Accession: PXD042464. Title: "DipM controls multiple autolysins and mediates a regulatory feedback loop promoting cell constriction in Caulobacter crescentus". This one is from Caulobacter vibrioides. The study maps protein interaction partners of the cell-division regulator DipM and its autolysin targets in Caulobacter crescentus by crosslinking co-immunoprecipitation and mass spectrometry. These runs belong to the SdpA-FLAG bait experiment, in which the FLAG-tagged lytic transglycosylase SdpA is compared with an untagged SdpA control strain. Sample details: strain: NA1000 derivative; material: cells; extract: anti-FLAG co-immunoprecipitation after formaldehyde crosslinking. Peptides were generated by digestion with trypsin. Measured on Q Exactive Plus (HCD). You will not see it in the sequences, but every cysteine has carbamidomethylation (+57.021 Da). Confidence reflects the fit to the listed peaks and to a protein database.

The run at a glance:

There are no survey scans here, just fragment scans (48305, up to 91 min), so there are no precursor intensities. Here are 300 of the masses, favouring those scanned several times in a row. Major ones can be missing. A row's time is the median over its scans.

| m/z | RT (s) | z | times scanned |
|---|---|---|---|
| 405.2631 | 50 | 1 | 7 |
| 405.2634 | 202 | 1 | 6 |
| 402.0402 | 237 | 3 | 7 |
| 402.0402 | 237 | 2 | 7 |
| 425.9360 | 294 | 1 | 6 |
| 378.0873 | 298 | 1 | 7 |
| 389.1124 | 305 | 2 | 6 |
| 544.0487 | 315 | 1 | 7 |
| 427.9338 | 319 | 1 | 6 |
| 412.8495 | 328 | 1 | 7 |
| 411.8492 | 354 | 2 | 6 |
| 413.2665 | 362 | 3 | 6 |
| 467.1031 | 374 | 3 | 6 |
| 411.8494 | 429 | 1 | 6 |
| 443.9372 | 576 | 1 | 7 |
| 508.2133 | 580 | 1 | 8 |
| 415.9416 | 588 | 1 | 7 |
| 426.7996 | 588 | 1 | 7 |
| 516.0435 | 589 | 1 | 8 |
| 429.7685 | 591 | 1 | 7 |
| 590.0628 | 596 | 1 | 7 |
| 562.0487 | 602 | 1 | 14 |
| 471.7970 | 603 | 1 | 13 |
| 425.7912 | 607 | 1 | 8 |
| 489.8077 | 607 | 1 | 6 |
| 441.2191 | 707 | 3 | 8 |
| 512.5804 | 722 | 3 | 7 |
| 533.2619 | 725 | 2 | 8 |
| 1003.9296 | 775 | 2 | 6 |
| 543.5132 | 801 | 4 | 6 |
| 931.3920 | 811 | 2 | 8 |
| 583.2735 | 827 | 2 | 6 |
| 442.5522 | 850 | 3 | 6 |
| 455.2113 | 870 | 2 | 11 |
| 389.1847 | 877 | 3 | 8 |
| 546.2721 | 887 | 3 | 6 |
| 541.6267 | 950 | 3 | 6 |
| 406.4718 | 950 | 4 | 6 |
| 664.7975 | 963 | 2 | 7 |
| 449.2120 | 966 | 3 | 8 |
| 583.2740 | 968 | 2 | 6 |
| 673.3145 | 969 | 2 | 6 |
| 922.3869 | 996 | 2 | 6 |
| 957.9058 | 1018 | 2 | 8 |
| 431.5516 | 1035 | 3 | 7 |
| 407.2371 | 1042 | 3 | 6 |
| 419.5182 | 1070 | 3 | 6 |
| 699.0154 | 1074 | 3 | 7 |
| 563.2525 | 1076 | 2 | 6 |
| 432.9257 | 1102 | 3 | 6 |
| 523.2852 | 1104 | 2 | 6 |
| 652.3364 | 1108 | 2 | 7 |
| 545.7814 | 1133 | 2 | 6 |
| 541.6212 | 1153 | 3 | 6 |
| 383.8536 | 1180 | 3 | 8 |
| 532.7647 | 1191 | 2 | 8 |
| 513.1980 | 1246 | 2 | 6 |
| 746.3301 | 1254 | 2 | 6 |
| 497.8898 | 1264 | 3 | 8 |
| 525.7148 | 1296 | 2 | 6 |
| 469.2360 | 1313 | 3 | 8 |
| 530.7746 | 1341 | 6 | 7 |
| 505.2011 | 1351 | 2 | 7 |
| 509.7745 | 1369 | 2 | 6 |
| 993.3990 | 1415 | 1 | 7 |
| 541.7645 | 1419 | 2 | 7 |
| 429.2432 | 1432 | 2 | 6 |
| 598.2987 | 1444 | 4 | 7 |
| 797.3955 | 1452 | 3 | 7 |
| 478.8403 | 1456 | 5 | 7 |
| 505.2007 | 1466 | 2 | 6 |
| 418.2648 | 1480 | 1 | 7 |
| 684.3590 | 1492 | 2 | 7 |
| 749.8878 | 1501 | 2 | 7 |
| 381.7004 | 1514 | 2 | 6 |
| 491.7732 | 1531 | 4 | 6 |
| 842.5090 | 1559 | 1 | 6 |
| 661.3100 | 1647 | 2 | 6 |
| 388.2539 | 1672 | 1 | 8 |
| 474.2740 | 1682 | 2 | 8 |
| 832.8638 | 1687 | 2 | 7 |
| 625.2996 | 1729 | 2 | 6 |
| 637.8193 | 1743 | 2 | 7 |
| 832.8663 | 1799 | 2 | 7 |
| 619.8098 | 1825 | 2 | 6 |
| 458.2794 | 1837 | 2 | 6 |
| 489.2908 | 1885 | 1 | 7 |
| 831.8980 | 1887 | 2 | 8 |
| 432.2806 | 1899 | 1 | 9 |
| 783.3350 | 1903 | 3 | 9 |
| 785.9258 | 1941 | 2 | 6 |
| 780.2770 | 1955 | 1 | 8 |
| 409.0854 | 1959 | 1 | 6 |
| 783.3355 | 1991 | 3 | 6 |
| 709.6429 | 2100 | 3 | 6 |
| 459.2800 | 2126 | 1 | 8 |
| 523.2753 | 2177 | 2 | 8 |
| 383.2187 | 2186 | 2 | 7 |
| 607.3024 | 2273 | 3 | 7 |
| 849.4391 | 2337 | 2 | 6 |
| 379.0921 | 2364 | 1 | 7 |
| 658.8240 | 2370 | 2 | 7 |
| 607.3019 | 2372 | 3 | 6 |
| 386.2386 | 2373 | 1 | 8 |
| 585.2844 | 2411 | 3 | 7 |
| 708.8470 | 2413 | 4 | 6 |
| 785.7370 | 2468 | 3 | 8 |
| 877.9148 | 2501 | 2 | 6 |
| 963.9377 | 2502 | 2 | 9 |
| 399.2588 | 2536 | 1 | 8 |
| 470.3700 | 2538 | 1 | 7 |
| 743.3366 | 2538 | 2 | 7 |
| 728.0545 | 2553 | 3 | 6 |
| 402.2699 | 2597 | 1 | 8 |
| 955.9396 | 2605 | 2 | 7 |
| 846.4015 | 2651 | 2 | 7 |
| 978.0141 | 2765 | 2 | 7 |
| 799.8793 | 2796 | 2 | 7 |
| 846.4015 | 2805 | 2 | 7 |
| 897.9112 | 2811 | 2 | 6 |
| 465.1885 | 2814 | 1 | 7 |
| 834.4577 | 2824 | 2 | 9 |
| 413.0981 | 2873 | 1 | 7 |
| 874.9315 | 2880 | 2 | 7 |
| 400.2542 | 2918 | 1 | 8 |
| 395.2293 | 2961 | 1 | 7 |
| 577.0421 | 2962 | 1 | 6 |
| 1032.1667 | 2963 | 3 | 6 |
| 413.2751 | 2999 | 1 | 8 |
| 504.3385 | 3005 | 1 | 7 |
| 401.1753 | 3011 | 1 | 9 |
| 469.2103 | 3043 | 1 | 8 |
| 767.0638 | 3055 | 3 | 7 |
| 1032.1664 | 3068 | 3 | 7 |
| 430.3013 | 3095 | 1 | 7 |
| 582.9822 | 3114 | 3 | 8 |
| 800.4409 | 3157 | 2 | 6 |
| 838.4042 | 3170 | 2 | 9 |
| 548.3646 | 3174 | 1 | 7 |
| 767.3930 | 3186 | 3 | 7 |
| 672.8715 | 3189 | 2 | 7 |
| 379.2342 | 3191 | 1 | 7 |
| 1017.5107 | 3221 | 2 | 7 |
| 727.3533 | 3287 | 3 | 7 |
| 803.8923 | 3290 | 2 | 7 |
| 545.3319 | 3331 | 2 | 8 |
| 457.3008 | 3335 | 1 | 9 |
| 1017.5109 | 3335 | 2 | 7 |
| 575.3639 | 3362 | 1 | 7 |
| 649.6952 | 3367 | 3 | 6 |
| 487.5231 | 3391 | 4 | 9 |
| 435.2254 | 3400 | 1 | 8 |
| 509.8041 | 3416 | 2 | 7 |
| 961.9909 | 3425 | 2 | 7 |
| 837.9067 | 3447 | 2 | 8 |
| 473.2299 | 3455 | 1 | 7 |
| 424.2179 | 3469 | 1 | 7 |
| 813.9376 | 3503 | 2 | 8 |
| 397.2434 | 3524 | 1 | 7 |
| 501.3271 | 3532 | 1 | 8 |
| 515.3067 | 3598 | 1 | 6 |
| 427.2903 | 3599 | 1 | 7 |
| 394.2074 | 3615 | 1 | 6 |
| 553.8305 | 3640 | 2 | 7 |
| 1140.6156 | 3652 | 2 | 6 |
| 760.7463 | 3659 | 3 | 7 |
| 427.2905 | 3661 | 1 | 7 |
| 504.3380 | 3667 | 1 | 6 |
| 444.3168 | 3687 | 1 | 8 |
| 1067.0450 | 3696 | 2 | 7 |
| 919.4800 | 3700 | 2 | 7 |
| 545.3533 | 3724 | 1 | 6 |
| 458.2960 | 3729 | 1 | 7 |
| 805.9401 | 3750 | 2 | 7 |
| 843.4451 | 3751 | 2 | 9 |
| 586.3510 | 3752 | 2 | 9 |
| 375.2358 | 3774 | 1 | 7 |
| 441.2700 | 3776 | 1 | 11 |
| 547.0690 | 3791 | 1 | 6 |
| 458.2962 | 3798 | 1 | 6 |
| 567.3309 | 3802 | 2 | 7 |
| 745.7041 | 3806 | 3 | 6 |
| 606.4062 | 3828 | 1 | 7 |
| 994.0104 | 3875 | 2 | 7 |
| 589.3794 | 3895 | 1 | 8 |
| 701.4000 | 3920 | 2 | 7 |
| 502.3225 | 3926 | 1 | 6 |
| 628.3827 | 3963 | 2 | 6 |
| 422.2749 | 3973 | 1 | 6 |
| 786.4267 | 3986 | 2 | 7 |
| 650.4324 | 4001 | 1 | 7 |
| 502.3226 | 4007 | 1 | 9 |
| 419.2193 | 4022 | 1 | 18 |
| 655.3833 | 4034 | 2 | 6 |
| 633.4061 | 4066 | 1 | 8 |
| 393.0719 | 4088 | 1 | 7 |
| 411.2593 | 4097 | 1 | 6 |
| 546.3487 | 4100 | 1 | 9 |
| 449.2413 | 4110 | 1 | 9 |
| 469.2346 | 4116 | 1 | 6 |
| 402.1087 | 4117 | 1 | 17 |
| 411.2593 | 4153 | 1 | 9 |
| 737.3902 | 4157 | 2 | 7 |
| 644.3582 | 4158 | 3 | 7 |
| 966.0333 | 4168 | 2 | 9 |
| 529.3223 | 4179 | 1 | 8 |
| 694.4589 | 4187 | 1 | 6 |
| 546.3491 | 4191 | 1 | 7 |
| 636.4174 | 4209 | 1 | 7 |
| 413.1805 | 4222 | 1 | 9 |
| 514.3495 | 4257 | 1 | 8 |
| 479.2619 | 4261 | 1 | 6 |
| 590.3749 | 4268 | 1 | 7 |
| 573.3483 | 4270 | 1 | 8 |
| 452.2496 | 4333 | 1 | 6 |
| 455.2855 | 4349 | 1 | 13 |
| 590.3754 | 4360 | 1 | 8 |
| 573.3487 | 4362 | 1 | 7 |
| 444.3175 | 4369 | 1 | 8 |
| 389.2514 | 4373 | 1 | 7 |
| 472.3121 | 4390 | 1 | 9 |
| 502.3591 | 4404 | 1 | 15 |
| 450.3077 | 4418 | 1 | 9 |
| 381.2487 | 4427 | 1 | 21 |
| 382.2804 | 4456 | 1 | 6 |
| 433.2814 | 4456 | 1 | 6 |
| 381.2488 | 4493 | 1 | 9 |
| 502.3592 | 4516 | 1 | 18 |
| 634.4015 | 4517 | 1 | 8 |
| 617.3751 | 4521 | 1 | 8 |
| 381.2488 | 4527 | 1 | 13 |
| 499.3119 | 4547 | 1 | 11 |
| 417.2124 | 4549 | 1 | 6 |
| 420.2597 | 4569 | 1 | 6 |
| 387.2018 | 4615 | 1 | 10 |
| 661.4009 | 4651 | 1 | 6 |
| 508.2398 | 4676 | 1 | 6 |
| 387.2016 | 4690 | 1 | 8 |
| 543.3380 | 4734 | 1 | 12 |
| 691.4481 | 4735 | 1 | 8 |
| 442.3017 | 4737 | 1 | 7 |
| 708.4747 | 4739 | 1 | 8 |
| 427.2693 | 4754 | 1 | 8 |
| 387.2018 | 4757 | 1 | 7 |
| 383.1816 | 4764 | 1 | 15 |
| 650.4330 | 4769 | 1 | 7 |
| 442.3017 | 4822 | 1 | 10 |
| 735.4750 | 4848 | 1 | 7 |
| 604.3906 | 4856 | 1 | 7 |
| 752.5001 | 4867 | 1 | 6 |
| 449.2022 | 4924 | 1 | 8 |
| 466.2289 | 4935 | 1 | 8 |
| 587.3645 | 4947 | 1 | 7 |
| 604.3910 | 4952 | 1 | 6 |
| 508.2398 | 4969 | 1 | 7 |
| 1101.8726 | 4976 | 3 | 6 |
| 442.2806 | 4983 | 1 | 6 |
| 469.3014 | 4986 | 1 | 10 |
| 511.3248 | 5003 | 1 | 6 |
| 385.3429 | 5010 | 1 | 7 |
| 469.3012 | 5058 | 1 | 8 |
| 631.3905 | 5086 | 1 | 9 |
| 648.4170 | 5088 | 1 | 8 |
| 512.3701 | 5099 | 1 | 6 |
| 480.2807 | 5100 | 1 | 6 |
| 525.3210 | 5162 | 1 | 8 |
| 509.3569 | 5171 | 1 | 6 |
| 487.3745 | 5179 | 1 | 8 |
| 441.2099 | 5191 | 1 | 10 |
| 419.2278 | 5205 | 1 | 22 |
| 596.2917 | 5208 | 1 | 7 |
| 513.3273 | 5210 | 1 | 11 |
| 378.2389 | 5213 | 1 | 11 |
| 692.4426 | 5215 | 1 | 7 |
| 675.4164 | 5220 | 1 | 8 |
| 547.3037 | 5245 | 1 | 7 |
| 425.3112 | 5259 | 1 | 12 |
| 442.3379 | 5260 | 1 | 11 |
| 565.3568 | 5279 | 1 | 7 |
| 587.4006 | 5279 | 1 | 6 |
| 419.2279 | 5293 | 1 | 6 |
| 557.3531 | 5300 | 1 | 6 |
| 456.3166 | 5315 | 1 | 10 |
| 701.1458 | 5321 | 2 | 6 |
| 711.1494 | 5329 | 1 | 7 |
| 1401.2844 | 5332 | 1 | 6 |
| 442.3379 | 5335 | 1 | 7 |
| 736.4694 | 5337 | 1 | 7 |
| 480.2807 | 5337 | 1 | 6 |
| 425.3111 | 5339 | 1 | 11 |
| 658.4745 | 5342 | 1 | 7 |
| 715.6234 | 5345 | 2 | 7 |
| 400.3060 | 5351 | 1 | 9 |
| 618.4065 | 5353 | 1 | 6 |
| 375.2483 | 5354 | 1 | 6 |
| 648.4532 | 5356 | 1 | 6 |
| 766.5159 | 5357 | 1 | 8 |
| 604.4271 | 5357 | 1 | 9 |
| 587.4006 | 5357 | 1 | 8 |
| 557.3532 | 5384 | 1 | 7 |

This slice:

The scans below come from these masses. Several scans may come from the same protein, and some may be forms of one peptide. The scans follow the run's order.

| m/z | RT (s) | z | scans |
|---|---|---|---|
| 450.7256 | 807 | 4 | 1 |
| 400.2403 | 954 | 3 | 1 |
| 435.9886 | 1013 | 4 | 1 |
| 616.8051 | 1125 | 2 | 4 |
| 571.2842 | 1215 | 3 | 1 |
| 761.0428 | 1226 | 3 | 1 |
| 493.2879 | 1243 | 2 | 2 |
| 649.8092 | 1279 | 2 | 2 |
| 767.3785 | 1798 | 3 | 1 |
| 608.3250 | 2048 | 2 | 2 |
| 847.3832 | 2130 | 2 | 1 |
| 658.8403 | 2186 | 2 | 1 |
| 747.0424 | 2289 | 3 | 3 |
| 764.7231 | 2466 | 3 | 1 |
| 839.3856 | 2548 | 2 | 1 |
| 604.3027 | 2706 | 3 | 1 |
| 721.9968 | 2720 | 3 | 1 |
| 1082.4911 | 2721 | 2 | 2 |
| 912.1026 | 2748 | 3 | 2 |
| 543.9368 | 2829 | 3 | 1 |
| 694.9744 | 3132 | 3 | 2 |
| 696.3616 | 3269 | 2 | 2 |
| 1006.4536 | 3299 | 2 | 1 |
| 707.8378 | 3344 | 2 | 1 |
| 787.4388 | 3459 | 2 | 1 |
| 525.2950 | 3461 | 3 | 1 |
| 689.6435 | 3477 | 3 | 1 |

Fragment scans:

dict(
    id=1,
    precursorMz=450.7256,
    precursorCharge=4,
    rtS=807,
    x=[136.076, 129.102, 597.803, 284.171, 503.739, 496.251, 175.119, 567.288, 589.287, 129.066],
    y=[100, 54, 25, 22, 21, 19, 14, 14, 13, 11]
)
Proposed peptide: GKAFYQVGAASHSPDHK
Match confidence: 90%
Fragment assignments:
  129.066 internal GA
  129.102 y1-H2O
  136.076 Imm-Y
  284.171 y2
  496.251 y4
  503.739 y10^2
  567.288 b5

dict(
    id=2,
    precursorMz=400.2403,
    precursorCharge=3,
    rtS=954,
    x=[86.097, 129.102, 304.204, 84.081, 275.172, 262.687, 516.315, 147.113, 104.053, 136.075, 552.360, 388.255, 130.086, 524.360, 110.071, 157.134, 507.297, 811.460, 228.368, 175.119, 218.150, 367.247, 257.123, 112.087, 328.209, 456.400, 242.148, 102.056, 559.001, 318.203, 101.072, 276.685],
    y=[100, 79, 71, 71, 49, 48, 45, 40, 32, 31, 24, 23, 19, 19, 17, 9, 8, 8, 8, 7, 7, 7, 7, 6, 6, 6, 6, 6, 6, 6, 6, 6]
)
Proposed peptide: GKRPLMGAIGAK
Match confidence: 99%
Fragment assignments:
  84.081 Imm-K-NH3
  86.097 Imm-L/I
  104.053 Imm-M
  112.087 Imm-R-NH3
  129.102 y1-H2O
  130.086 y1-NH3
  147.113 y1
  218.150 y2
  242.148 internal GAI
  275.172 y3
  276.685 b5^2
  367.247 internal RPL
  388.255 y4
  507.297 y10^2
  516.315 y6
  552.360 b5
  811.460 b8

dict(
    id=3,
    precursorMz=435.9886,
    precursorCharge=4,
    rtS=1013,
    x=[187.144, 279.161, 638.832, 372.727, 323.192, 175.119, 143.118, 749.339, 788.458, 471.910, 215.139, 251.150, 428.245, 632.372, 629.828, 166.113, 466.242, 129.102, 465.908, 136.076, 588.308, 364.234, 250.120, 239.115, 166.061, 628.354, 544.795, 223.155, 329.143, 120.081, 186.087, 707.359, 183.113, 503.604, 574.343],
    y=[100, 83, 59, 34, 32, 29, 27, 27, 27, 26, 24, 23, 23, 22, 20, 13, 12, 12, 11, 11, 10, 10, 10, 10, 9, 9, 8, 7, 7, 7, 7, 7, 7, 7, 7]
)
Proposed peptide: TLIHTSSEQVASGVRR
Match confidence: 99%
Fragment assignments:
  166.113 y2^2
  175.119 y1
  187.144 a2
  215.139 b2
  223.155 internal IH-CO
  239.115 internal HT
  251.150 internal IH
  279.161 y5-NH3^2
  323.192 y6^2
  364.234 internal LIH
  372.727 y7^2
  428.245 y8-NH3^2
  471.910 y13^3
  544.795 y10^2
  574.343 y5
  588.308 y11^2
  628.354 y6-NH3
  629.828 y12-H2O^2
  638.832 y12^2
  707.359 y13^2

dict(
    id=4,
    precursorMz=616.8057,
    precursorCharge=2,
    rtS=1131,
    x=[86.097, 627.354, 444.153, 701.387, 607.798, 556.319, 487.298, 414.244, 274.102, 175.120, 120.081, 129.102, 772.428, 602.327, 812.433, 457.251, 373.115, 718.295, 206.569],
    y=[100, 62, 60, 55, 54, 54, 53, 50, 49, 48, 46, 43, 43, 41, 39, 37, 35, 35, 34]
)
Proposed peptide: SADFGQAAAPAAR
Match confidence: 99%
Fragment assignments:
  120.081 Imm-F
  175.120 y1
  274.102 b3
  414.244 y4
  556.319 y6
  607.798 p-H2O^2
  627.354 y7
  812.433 y9

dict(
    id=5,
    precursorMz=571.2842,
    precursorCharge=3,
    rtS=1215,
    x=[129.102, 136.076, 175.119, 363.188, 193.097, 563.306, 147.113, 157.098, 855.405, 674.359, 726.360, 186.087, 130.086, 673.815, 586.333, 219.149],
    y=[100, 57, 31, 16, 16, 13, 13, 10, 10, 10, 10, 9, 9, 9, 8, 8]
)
Proposed peptide: GVEKTNVEEYSISEK
Match confidence: 90%
Fragment assignments:
  129.102 a2
  130.086 y1-NH3
  136.076 Imm-Y
  147.113 y1
  157.098 b2
  363.188 y3
  563.306 y5
  726.360 y6
  855.405 y7

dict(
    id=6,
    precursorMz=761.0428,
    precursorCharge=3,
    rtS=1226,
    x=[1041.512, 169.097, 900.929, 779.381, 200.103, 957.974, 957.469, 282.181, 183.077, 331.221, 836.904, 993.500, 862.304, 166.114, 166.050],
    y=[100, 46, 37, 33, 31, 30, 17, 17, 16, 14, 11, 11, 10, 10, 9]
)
Proposed peptide: AQPAIQDASQDSAVTPSPADRR
Match confidence: 90%
Fragment assignments:
  166.114 y2^2
  169.097 internal PA
  183.077 b2-NH3
  200.103 b2
  282.181 internal PAI
  331.221 y2
  779.381 y15^2
  836.904 y16^2
  900.929 y17^2
  957.469 y18^2
  957.974 y18^2 13C
  1041.512 y20^2

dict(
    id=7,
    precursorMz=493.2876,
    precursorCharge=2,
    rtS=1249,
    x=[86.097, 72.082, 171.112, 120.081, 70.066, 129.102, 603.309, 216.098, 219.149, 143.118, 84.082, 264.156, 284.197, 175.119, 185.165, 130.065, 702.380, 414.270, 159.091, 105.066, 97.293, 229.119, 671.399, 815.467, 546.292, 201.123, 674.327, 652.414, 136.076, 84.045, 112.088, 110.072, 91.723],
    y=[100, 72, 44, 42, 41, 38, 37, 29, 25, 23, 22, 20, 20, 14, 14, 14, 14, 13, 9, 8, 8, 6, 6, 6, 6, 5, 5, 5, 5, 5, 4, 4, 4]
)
Proposed peptide: VALVGPTGSGK
Match confidence: 90%
Fragment assignments:
  70.066 Imm-P
  72.082 Imm-V
  84.082 Imm-K-NH3
  86.097 Imm-L/I
  129.102 y1-H2O
  143.118 a2
  171.112 b2
  284.197 b3
  546.292 y6
  603.309 y7
  702.380 y8
  815.467 y9

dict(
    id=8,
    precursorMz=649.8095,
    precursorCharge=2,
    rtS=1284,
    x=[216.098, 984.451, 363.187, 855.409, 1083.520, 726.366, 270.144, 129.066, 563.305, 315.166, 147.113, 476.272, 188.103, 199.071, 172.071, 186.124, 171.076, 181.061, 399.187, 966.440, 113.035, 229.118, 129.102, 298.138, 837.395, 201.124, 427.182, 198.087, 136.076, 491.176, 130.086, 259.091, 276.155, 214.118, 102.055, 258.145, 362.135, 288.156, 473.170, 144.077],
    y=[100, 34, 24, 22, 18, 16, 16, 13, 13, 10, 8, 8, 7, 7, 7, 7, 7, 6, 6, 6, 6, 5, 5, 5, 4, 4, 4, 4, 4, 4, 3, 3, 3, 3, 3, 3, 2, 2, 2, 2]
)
Relative to scan 5, the neutral mass is about 413.23 Da lighter. The peaks in common include scan 5's y1, y3, y5, y6 and y7.
Proposed peptide: TNVEEYSISEK
Match confidence: 99%
Fragment assignments:
  102.055 Imm-E
  129.102 y1-H2O
  130.086 y1-NH3
  136.076 Imm-Y
  147.113 y1
  186.124 internal NV-CO
  188.103 a2
  198.087 b2-H2O
  199.071 b2-NH3
  201.124 internal SI
  214.118 internal NV
  216.098 b2
  229.118 internal VE
  258.145 y2-H2O
  259.091 internal EE
  270.144 internal SIS-H2O
  276.155 y2
  288.156 internal SIS
  298.138 b3-NH3
  315.166 b3
  363.187 y3
  427.182 b4-NH3
  476.272 y4
  563.305 y5
  726.366 y6
  837.395 y7-H2O
  855.409 y7
  966.440 y8-H2O
  984.451 y8
  1083.520 y9

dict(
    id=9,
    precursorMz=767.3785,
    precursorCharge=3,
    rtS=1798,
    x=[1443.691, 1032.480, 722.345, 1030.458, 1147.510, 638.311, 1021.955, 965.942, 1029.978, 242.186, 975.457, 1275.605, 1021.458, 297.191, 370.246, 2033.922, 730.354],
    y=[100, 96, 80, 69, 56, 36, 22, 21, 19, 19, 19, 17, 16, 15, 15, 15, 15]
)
Proposed peptide: IKQDDASVPAKDGPFEYYTR
Match confidence: 90%
Fragment assignments:
  242.186 b2
  297.191 internal PAK
  370.246 b3
  638.311 y10^2
  722.345 y12^2
  965.942 y17^2
  975.457 y7
  1021.458 y18-NH3^2
  1021.955 y18-NH3^2 13C
  1029.978 y18^2
  1032.480 y8
  1147.510 y9
  1275.605 y10
  1443.691 y12

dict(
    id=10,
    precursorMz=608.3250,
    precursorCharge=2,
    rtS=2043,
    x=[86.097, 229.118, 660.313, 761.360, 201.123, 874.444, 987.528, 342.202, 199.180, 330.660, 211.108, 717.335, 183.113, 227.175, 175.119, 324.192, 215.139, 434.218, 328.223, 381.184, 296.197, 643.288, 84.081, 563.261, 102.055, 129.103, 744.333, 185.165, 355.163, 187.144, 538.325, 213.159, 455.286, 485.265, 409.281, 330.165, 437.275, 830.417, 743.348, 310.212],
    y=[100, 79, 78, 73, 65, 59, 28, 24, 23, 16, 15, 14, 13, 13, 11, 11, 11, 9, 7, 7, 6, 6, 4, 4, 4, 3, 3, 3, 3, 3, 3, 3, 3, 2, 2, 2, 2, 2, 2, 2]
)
Proposed peptide: EVIITPEQMR
Match confidence: 99%
Fragment assignments:
  86.097 Imm-L/I
  102.055 a1
  175.119 y1
  185.165 internal VI-CO
  187.144 internal IT-CO
  199.180 internal II-CO
  201.123 a2
  211.108 b2-H2O
  213.159 internal VI
  215.139 internal IT
  227.175 internal II
  229.118 b2
  310.212 internal IIT-H2O
  324.192 b3-H2O
  328.223 internal IIT
  330.660 y5^2
  342.202 b3
  355.163 internal PEQ
  381.184 y6^2
  434.218 y3
  437.275 b4-H2O
  455.286 b4
  485.265 y8-H2O^2
  538.325 b5-H2O
  563.261 y4
  643.288 y5-NH3
  660.313 y5
  743.348 y6-H2O
  744.333 y6-NH3
  761.360 y6
  874.444 y7
  987.528 y8

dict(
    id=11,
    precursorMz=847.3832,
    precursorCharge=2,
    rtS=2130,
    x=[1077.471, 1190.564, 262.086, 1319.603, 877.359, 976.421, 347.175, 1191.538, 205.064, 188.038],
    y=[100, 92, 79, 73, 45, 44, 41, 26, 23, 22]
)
Proposed peptide: GM(+15.99)GLEITVEDEAEER
Match confidence: 99%
Fragment assignments:
  205.064 b2
  262.086 b3
  877.359 y7
  976.421 y8
  1077.471 y9
  1190.564 y10
  1319.603 y11

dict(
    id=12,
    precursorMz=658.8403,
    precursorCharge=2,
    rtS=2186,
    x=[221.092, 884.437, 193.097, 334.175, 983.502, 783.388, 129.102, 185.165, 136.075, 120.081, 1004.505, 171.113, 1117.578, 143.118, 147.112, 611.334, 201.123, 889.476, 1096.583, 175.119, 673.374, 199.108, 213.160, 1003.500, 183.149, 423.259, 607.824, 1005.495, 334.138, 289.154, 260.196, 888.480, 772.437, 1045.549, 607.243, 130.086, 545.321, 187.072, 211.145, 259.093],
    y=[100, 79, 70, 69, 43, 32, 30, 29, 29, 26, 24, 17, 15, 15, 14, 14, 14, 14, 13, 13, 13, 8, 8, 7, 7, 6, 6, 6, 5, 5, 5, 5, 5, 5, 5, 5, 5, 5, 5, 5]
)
Proposed peptide: GYLVTGDSTYLK
Match confidence: 99%
Fragment assignments:
  129.102 y1-H2O
  130.086 y1-NH3
  136.075 Imm-Y
  147.112 y1
  185.165 internal LV-CO
  193.097 a2
  201.123 internal VT
  213.160 internal LV
  221.092 b2
  260.196 y2
  334.175 b3
  423.259 y3
  611.334 y5
  783.388 y7
  884.437 y8
  983.502 y9
  1096.583 y10

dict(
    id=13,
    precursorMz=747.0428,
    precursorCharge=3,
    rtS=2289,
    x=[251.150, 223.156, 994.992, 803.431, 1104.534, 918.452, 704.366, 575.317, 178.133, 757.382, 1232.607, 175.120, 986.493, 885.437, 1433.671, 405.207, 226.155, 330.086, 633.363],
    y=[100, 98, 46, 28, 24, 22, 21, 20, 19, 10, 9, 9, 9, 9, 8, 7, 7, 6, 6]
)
Proposed peptide: HLPPKAYAEQWDVEGLTER
Match confidence: 99%
Fragment assignments:
  175.120 y1
  223.156 a2
  226.155 internal PK
  251.150 b2
  405.207 y3
  575.317 y5
  704.366 y6
  803.431 y7
  918.452 y8
  986.493 y17-NH3^2
  994.992 y17^2
  1104.534 y9
  1232.607 y10

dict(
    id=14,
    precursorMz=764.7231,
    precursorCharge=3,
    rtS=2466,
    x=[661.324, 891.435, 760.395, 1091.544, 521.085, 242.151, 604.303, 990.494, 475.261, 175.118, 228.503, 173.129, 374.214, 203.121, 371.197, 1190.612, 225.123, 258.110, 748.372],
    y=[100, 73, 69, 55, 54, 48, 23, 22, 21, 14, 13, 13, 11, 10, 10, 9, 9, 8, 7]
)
Proposed peptide: LQETTTATQQVTVMVGETAQR
Match confidence: 99%
Fragment assignments:
  175.118 y1
  225.123 b2-NH3
  242.151 b2
  258.110 internal QE
  371.197 b3
  374.214 y3
  475.261 y4
  604.303 y5
  661.324 y6
  760.395 y7
  891.435 y8
  990.494 y9
  1091.544 y10
  1190.612 y11

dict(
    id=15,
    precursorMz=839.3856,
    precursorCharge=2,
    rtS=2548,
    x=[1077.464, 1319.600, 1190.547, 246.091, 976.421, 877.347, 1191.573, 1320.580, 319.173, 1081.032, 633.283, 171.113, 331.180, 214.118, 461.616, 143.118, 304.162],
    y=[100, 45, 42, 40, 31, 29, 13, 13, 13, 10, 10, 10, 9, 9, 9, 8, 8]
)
Relative to scan 11, this peptide measures about 16.00 Da lighter. Recurring here: scan 11's y7, y8, y9, y10 and y11. Moved by the same mass: that scan's b3 to 246.091.
Proposed peptide: GMGLEITVEDEAEER
Match confidence: 99%
Fragment assignments:
  143.118 internal GL-CO
  171.113 internal GL
  246.091 b3
  304.162 y2
  633.283 y5
  877.347 y7
  976.421 y8
  1077.464 y9
  1190.547 y10
  1319.600 y11

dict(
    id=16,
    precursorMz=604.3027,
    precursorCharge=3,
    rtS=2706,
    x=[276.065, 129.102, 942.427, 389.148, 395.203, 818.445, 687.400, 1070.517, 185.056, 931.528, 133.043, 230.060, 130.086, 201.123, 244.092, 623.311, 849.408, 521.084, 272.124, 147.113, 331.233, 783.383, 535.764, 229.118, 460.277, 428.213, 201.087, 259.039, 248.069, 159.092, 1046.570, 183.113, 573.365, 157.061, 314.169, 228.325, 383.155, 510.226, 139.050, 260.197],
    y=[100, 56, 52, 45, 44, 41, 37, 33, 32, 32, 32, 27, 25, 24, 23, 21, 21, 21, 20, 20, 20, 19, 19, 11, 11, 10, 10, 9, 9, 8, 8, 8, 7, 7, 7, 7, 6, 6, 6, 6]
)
Proposed peptide: IDQAEALKGFDLDGYR
Match confidence: 99%
Fragment assignments:
  201.123 a2
  229.118 b2
  272.124 internal AEA
  314.169 internal EAL
  395.203 y3
  428.213 b4
  510.226 y4
  535.764 y9^2
  623.311 y5
  783.383 y14-NH3^2
  849.408 y15^2
  942.427 y8
  1070.517 y9

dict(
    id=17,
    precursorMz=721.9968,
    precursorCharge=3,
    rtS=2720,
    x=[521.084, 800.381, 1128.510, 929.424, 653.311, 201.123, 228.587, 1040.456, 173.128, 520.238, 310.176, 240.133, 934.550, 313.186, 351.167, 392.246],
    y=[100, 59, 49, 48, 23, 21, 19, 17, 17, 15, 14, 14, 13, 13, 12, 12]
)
Proposed peptide: LSGMTGTASTEAQEFDDIYK
Match confidence: 90%
Fragment assignments:
  173.128 a2
  201.123 b2
  240.133 b3-H2O
  310.176 y2
  520.238 y8-H2O^2
  653.311 y5
  800.381 y6
  929.424 y7
  1040.456 y8-NH3
  1128.510 y9

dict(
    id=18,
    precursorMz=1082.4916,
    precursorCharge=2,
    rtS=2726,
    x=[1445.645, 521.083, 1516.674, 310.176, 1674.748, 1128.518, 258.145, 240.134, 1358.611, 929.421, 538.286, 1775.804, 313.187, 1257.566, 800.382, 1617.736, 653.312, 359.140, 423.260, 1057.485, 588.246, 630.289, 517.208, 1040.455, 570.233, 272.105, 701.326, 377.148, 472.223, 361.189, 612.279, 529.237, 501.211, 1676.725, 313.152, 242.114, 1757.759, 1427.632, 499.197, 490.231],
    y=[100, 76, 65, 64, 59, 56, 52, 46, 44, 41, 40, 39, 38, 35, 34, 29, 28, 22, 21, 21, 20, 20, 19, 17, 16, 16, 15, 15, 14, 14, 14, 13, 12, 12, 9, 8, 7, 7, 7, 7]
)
The same neutral mass as scan 17, in a different charge state and at about the same time. Shared peaks include that scan's y2, y5, y6, y7 and y9.
Proposed peptide: LSGMTGTASTEAQEFDDIYK
Match confidence: 99%
Fragment assignments:
  240.134 b3-H2O
  258.145 b3
  310.176 y2
  377.148 internal SGMT
  423.260 y3
  472.223 b5-H2O
  490.231 b5
  529.237 b6-H2O
  538.286 y4
  630.289 b7-H2O
  653.312 y5
  701.326 b8-H2O
  800.382 y6
  929.421 y7
  1040.455 y8-NH3
  1057.485 y8
  1128.518 y9
  1257.566 y10
  1358.611 y11
  1427.632 y12-H2O
  1445.645 y12
  1516.674 y13
  1617.736 y14
  1674.748 y15
  1775.804 y16

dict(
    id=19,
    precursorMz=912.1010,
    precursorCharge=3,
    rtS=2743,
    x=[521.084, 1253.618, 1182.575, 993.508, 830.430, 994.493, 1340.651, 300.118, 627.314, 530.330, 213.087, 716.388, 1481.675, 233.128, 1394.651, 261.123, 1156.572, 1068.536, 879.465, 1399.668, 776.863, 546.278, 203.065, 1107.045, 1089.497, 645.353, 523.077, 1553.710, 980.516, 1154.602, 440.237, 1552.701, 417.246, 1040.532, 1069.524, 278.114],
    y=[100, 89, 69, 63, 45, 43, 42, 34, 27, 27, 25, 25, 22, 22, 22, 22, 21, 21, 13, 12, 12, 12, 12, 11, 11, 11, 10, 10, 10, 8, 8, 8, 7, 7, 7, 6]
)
Proposed peptide: SDTPPDRLSVNPDSPYYNADLLER
Match confidence: 98%
Fragment assignments:
  203.065 b2
  213.087 internal PD
  233.128 internal PY-CO
  261.123 internal PY
  278.114 internal YN
  300.118 internal PDS
  417.246 y3
  530.330 y4
  627.314 y10^2
  645.353 y5
  716.388 y6
  776.863 y13^2
  830.430 y7
  993.508 y8
  1040.532 a10
  1068.536 b10
  1156.572 y9
  1182.575 b11
  1253.618 y10
  1340.651 y11
  1394.651 b13
  1481.675 b14
  1552.701 y13
  1553.710 y13 13C

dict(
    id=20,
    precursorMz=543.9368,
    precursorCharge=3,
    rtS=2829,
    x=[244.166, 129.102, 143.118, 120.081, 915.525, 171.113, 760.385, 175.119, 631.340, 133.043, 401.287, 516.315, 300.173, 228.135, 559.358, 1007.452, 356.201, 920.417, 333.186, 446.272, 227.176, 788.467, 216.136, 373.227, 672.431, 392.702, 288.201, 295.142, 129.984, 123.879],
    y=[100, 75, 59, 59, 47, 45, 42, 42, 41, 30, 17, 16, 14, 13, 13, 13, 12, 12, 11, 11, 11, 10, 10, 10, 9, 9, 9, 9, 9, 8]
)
Proposed peptide: SKFFLSCEDDLLR
Match confidence: 98%
Fragment assignments:
  120.081 Imm-F
  133.043 Imm-C(cam)
  175.119 y1
  216.136 b2
  288.201 y2
  401.287 y3
  516.315 y4
  631.340 y5
  760.385 y6
  920.417 y7
  1007.452 y8

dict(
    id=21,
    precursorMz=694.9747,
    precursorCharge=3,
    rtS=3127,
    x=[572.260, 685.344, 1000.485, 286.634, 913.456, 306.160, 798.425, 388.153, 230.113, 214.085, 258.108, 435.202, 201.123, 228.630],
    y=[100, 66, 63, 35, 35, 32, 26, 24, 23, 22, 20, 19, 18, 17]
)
Proposed peptide: QEFM(+15.99)ESSDLSDIIHEMR
Match confidence: 99%
Fragment assignments:
  201.123 internal LS
  230.113 a2
  258.108 b2
  286.634 y4^2
  306.160 y2
  388.153 b3-NH3
  435.202 y3
  572.260 y4
  685.344 y5
  798.425 y6
  913.456 y7
  1000.485 y8

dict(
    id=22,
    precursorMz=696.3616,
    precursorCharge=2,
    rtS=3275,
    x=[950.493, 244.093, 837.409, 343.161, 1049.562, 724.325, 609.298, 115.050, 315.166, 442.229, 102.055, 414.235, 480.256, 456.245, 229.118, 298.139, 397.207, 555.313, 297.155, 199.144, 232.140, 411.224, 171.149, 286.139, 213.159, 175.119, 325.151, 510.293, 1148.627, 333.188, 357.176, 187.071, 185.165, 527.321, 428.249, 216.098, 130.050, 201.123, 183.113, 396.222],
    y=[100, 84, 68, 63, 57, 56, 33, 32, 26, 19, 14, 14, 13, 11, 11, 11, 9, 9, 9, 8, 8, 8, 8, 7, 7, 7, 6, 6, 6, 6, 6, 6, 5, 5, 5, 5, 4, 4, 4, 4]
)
Proposed peptide: GGEVVLIDEFTGR
Match confidence: 99%
Fragment assignments:
  102.055 Imm-E
  115.050 b2
  171.149 internal VV-CO
  175.119 y1
  185.165 internal VL-CO
  187.071 internal GE
  199.144 internal VV
  201.123 internal EV-CO
  213.159 internal VL
  216.098 a3
  229.118 internal EV
  232.140 y2
  244.093 b3
  286.139 internal GEV
  315.166 a4
  325.151 b4-H2O
  333.188 y3
  343.161 b4
  414.235 a5
  442.229 b5
  480.256 y4
  527.321 a6
  555.313 b6
  609.298 y5
  724.325 y6
  837.409 y7
  950.493 y8
  1049.562 y9
  1148.627 y10

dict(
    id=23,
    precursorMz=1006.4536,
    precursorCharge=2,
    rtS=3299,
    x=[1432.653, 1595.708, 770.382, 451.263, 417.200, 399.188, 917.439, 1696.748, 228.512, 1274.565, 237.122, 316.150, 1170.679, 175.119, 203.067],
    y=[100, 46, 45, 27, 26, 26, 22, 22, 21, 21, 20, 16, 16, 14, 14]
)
Proposed peptide: SDITYGTNNEFGFDYLR
Match confidence: 99%
Fragment assignments:
  175.119 y1
  203.067 b2
  316.150 b3
  399.188 b4-H2O
  417.200 b4
  451.263 y3
  770.382 y6
  917.439 y7
  1274.565 y10
  1432.653 y12
  1595.708 y13
  1696.748 y14

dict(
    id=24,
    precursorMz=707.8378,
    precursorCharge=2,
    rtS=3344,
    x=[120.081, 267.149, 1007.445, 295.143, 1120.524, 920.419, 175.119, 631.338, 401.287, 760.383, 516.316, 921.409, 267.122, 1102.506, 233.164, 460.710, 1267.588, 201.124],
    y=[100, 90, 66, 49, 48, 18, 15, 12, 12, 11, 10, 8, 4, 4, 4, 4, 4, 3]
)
Against scan 20, the neutral mass is about 215.13 Da lighter. Shared peaks include that scan's y1, y3, y4, y5, y6, y7 and y8.
Proposed peptide: FFLSCEDDLLR
Match confidence: 99%
Fragment assignments:
  120.081 Imm-F
  175.119 y1
  201.124 internal LS
  267.149 a2
  295.143 b2
  401.287 y3
  460.710 y7^2
  516.316 y4
  631.338 y5
  760.383 y6
  920.419 y7
  1007.445 y8
  1102.506 y9-H2O
  1120.524 y9
  1267.588 y10

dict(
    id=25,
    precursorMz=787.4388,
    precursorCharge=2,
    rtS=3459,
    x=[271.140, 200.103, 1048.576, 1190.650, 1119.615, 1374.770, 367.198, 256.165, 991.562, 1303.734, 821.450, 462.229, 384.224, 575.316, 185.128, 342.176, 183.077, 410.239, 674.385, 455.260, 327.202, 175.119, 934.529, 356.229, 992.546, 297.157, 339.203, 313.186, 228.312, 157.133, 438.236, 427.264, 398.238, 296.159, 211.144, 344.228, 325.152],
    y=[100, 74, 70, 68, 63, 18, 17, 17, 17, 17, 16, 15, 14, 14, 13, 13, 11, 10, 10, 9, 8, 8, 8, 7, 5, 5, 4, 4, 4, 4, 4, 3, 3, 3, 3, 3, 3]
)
Proposed peptide: AQALAAGGLFVLGTER
Match confidence: 99%
Fragment assignments:
  157.133 internal AL-CO
  175.119 y1
  183.077 b2-NH3
  185.128 internal AL
  200.103 b2
  256.165 internal ALA
  271.140 b3
  313.186 internal QAL
  327.202 internal ALAA
  356.229 a4
  367.198 b4-NH3
  384.224 b4
  427.264 a5
  438.236 b5-NH3
  455.260 b5
  462.229 y4
  575.316 y5
  674.385 y6
  821.450 y7
  934.529 y8
  991.562 y9
  1048.576 y10
  1119.615 y11
  1190.650 y12
  1303.734 y13
  1374.770 y14

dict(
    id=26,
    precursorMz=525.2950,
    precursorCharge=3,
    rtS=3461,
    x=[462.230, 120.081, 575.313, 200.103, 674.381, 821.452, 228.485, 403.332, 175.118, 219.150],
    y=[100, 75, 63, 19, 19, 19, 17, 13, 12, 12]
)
Same neutral mass as scan 25, in a different charge state and at about the same time. Shared peaks include that scan's b2, y1, y4, y5, y6 and y7.
Proposed peptide: AQALAAGGLFVLGTER
Match confidence: 90%
Fragment assignments:
  120.081 Imm-F
  175.118 y1
  200.103 b2
  462.230 y4
  575.313 y5
  674.381 y6
  821.452 y7

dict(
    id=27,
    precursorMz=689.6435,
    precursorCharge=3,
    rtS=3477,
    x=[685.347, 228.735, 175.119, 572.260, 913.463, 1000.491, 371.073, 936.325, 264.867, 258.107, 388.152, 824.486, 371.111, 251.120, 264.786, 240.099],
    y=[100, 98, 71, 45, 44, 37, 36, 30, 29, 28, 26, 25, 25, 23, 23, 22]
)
Against scan 21, this peptide measures about 15.99 Da lighter. The peaks in common include scan 21's b2, y4, y5, y7 and y8.
Proposed peptide: QEFMESSDLSDIIHEMR
Match confidence: 90%
Fragment assignments:
  175.119 y1
  240.099 b2-H2O
  258.107 b2
  388.152 b3-NH3
  572.260 y4
  685.347 y5
  913.463 y7
  936.325 b8-H2O
  1000.491 y8

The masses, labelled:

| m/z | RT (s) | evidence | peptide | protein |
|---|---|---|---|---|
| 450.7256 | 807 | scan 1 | GKAFYQVGAASHSPDHK | ptrB |
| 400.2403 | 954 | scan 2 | GKRPLMGAIGAK | murE |
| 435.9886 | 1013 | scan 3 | TLIHTSSEQVASGVRR | Methyl-accepting chemotaxis protein (A0A0H3CEE6) |
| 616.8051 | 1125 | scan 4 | SADFGQAAAPAAR | Methyl-accepting chemotaxis protein (A0A0H3CEE6) |
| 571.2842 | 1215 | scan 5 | GVEKTNVEEYSISEK | Glutathione peroxidase (A0A0H3CBN3) |
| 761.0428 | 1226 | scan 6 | AQPAIQDASQDSAVTPSPADRR | histidine kinase (A0A0H3C8P1) |
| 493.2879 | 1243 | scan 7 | VALVGPTGSGK | Multidrug resistance ABC transporter, ATP-binding and permease components (A0A0H3CF72) |
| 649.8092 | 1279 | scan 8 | TNVEEYSISEK | Glutathione peroxidase (A0A0H3CBN3) |
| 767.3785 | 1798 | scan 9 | IKQDDASVPAKDGPFEYYTR | ptrB |
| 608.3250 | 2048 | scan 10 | EVIITPEQMR | secA |
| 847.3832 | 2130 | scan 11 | GM(+15.99)GLEITVEDEAEER | secA |
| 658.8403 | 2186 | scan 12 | GYLVTGDSTYLK | Methyl-accepting chemotaxis protein (A0A0H3CEE6) |
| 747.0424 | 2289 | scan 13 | HLPPKAYAEQWDVEGLTER | secA |
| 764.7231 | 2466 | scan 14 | LQETTTATQQVTVMVGETAQR | Methyl-accepting chemotaxis protein (A0A0H3CEE6) |
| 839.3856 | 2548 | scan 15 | GMGLEITVEDEAEER | secA |
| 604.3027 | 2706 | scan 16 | IDQAEALKGFDLDGYR | CCNA_03496 |
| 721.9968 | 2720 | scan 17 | LSGMTGTASTEAQEFDDIYK | secA |
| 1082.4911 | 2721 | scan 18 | LSGMTGTASTEAQEFDDIYK | secA |
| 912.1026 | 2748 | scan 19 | SDTPPDRLSVNPDSPYYNADLLER | Glutathione peroxidase (A0A0H3CBN3) |
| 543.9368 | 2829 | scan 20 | SKFFLSCEDDLLR | secA |
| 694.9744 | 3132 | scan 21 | QEFM(+15.99)ESSDLSDIIHEMR | secA |
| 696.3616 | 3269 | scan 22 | GGEVVLIDEFTGR | secA |
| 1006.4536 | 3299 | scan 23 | SDITYGTNNEFGFDYLR | secA |
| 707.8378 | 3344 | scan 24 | FFLSCEDDLLR | secA |
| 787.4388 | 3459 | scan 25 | AQALAAGGLFVLGTER | secA |
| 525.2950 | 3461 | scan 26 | AQALAAGGLFVLGTER | secA |
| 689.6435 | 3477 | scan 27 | QEFMESSDLSDIIHEMR | secA |

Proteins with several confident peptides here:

- Scans 1 and 9: 2 peptides of Protease II PtrB (ptrB, A0A0H3C724). These scans cover residues 116-135 and 167-183 of its 730 residues.
- Scans 3, 4, 12 and 14: 4 peptides of Methyl-accepting chemotaxis protein (CCNA_03247, A0A0H3CEE6). These scans cover residues 74-85, 375-395, 492-507 and 592-604 of its 613 residues.
- Scans 5, 8 and 19: 3 peptides of Glutathione peroxidase (CCNA_02273, A0A0H3CBN3). These scans cover residues 2-25 and 33-47 of its 82 residues.
- Scans 10, 11, 13, 15, 17, 18, 20, 21, 22, 23, 24, 25, 26 and 27: 10 peptides of Protein translocase subunit SecA (secA, B8H392). These scans cover residues 171-187, 320-332, 377-396, 532-546, 558-573, 596-608, 676-692, 703-721 and 762-771 of its 923 residues.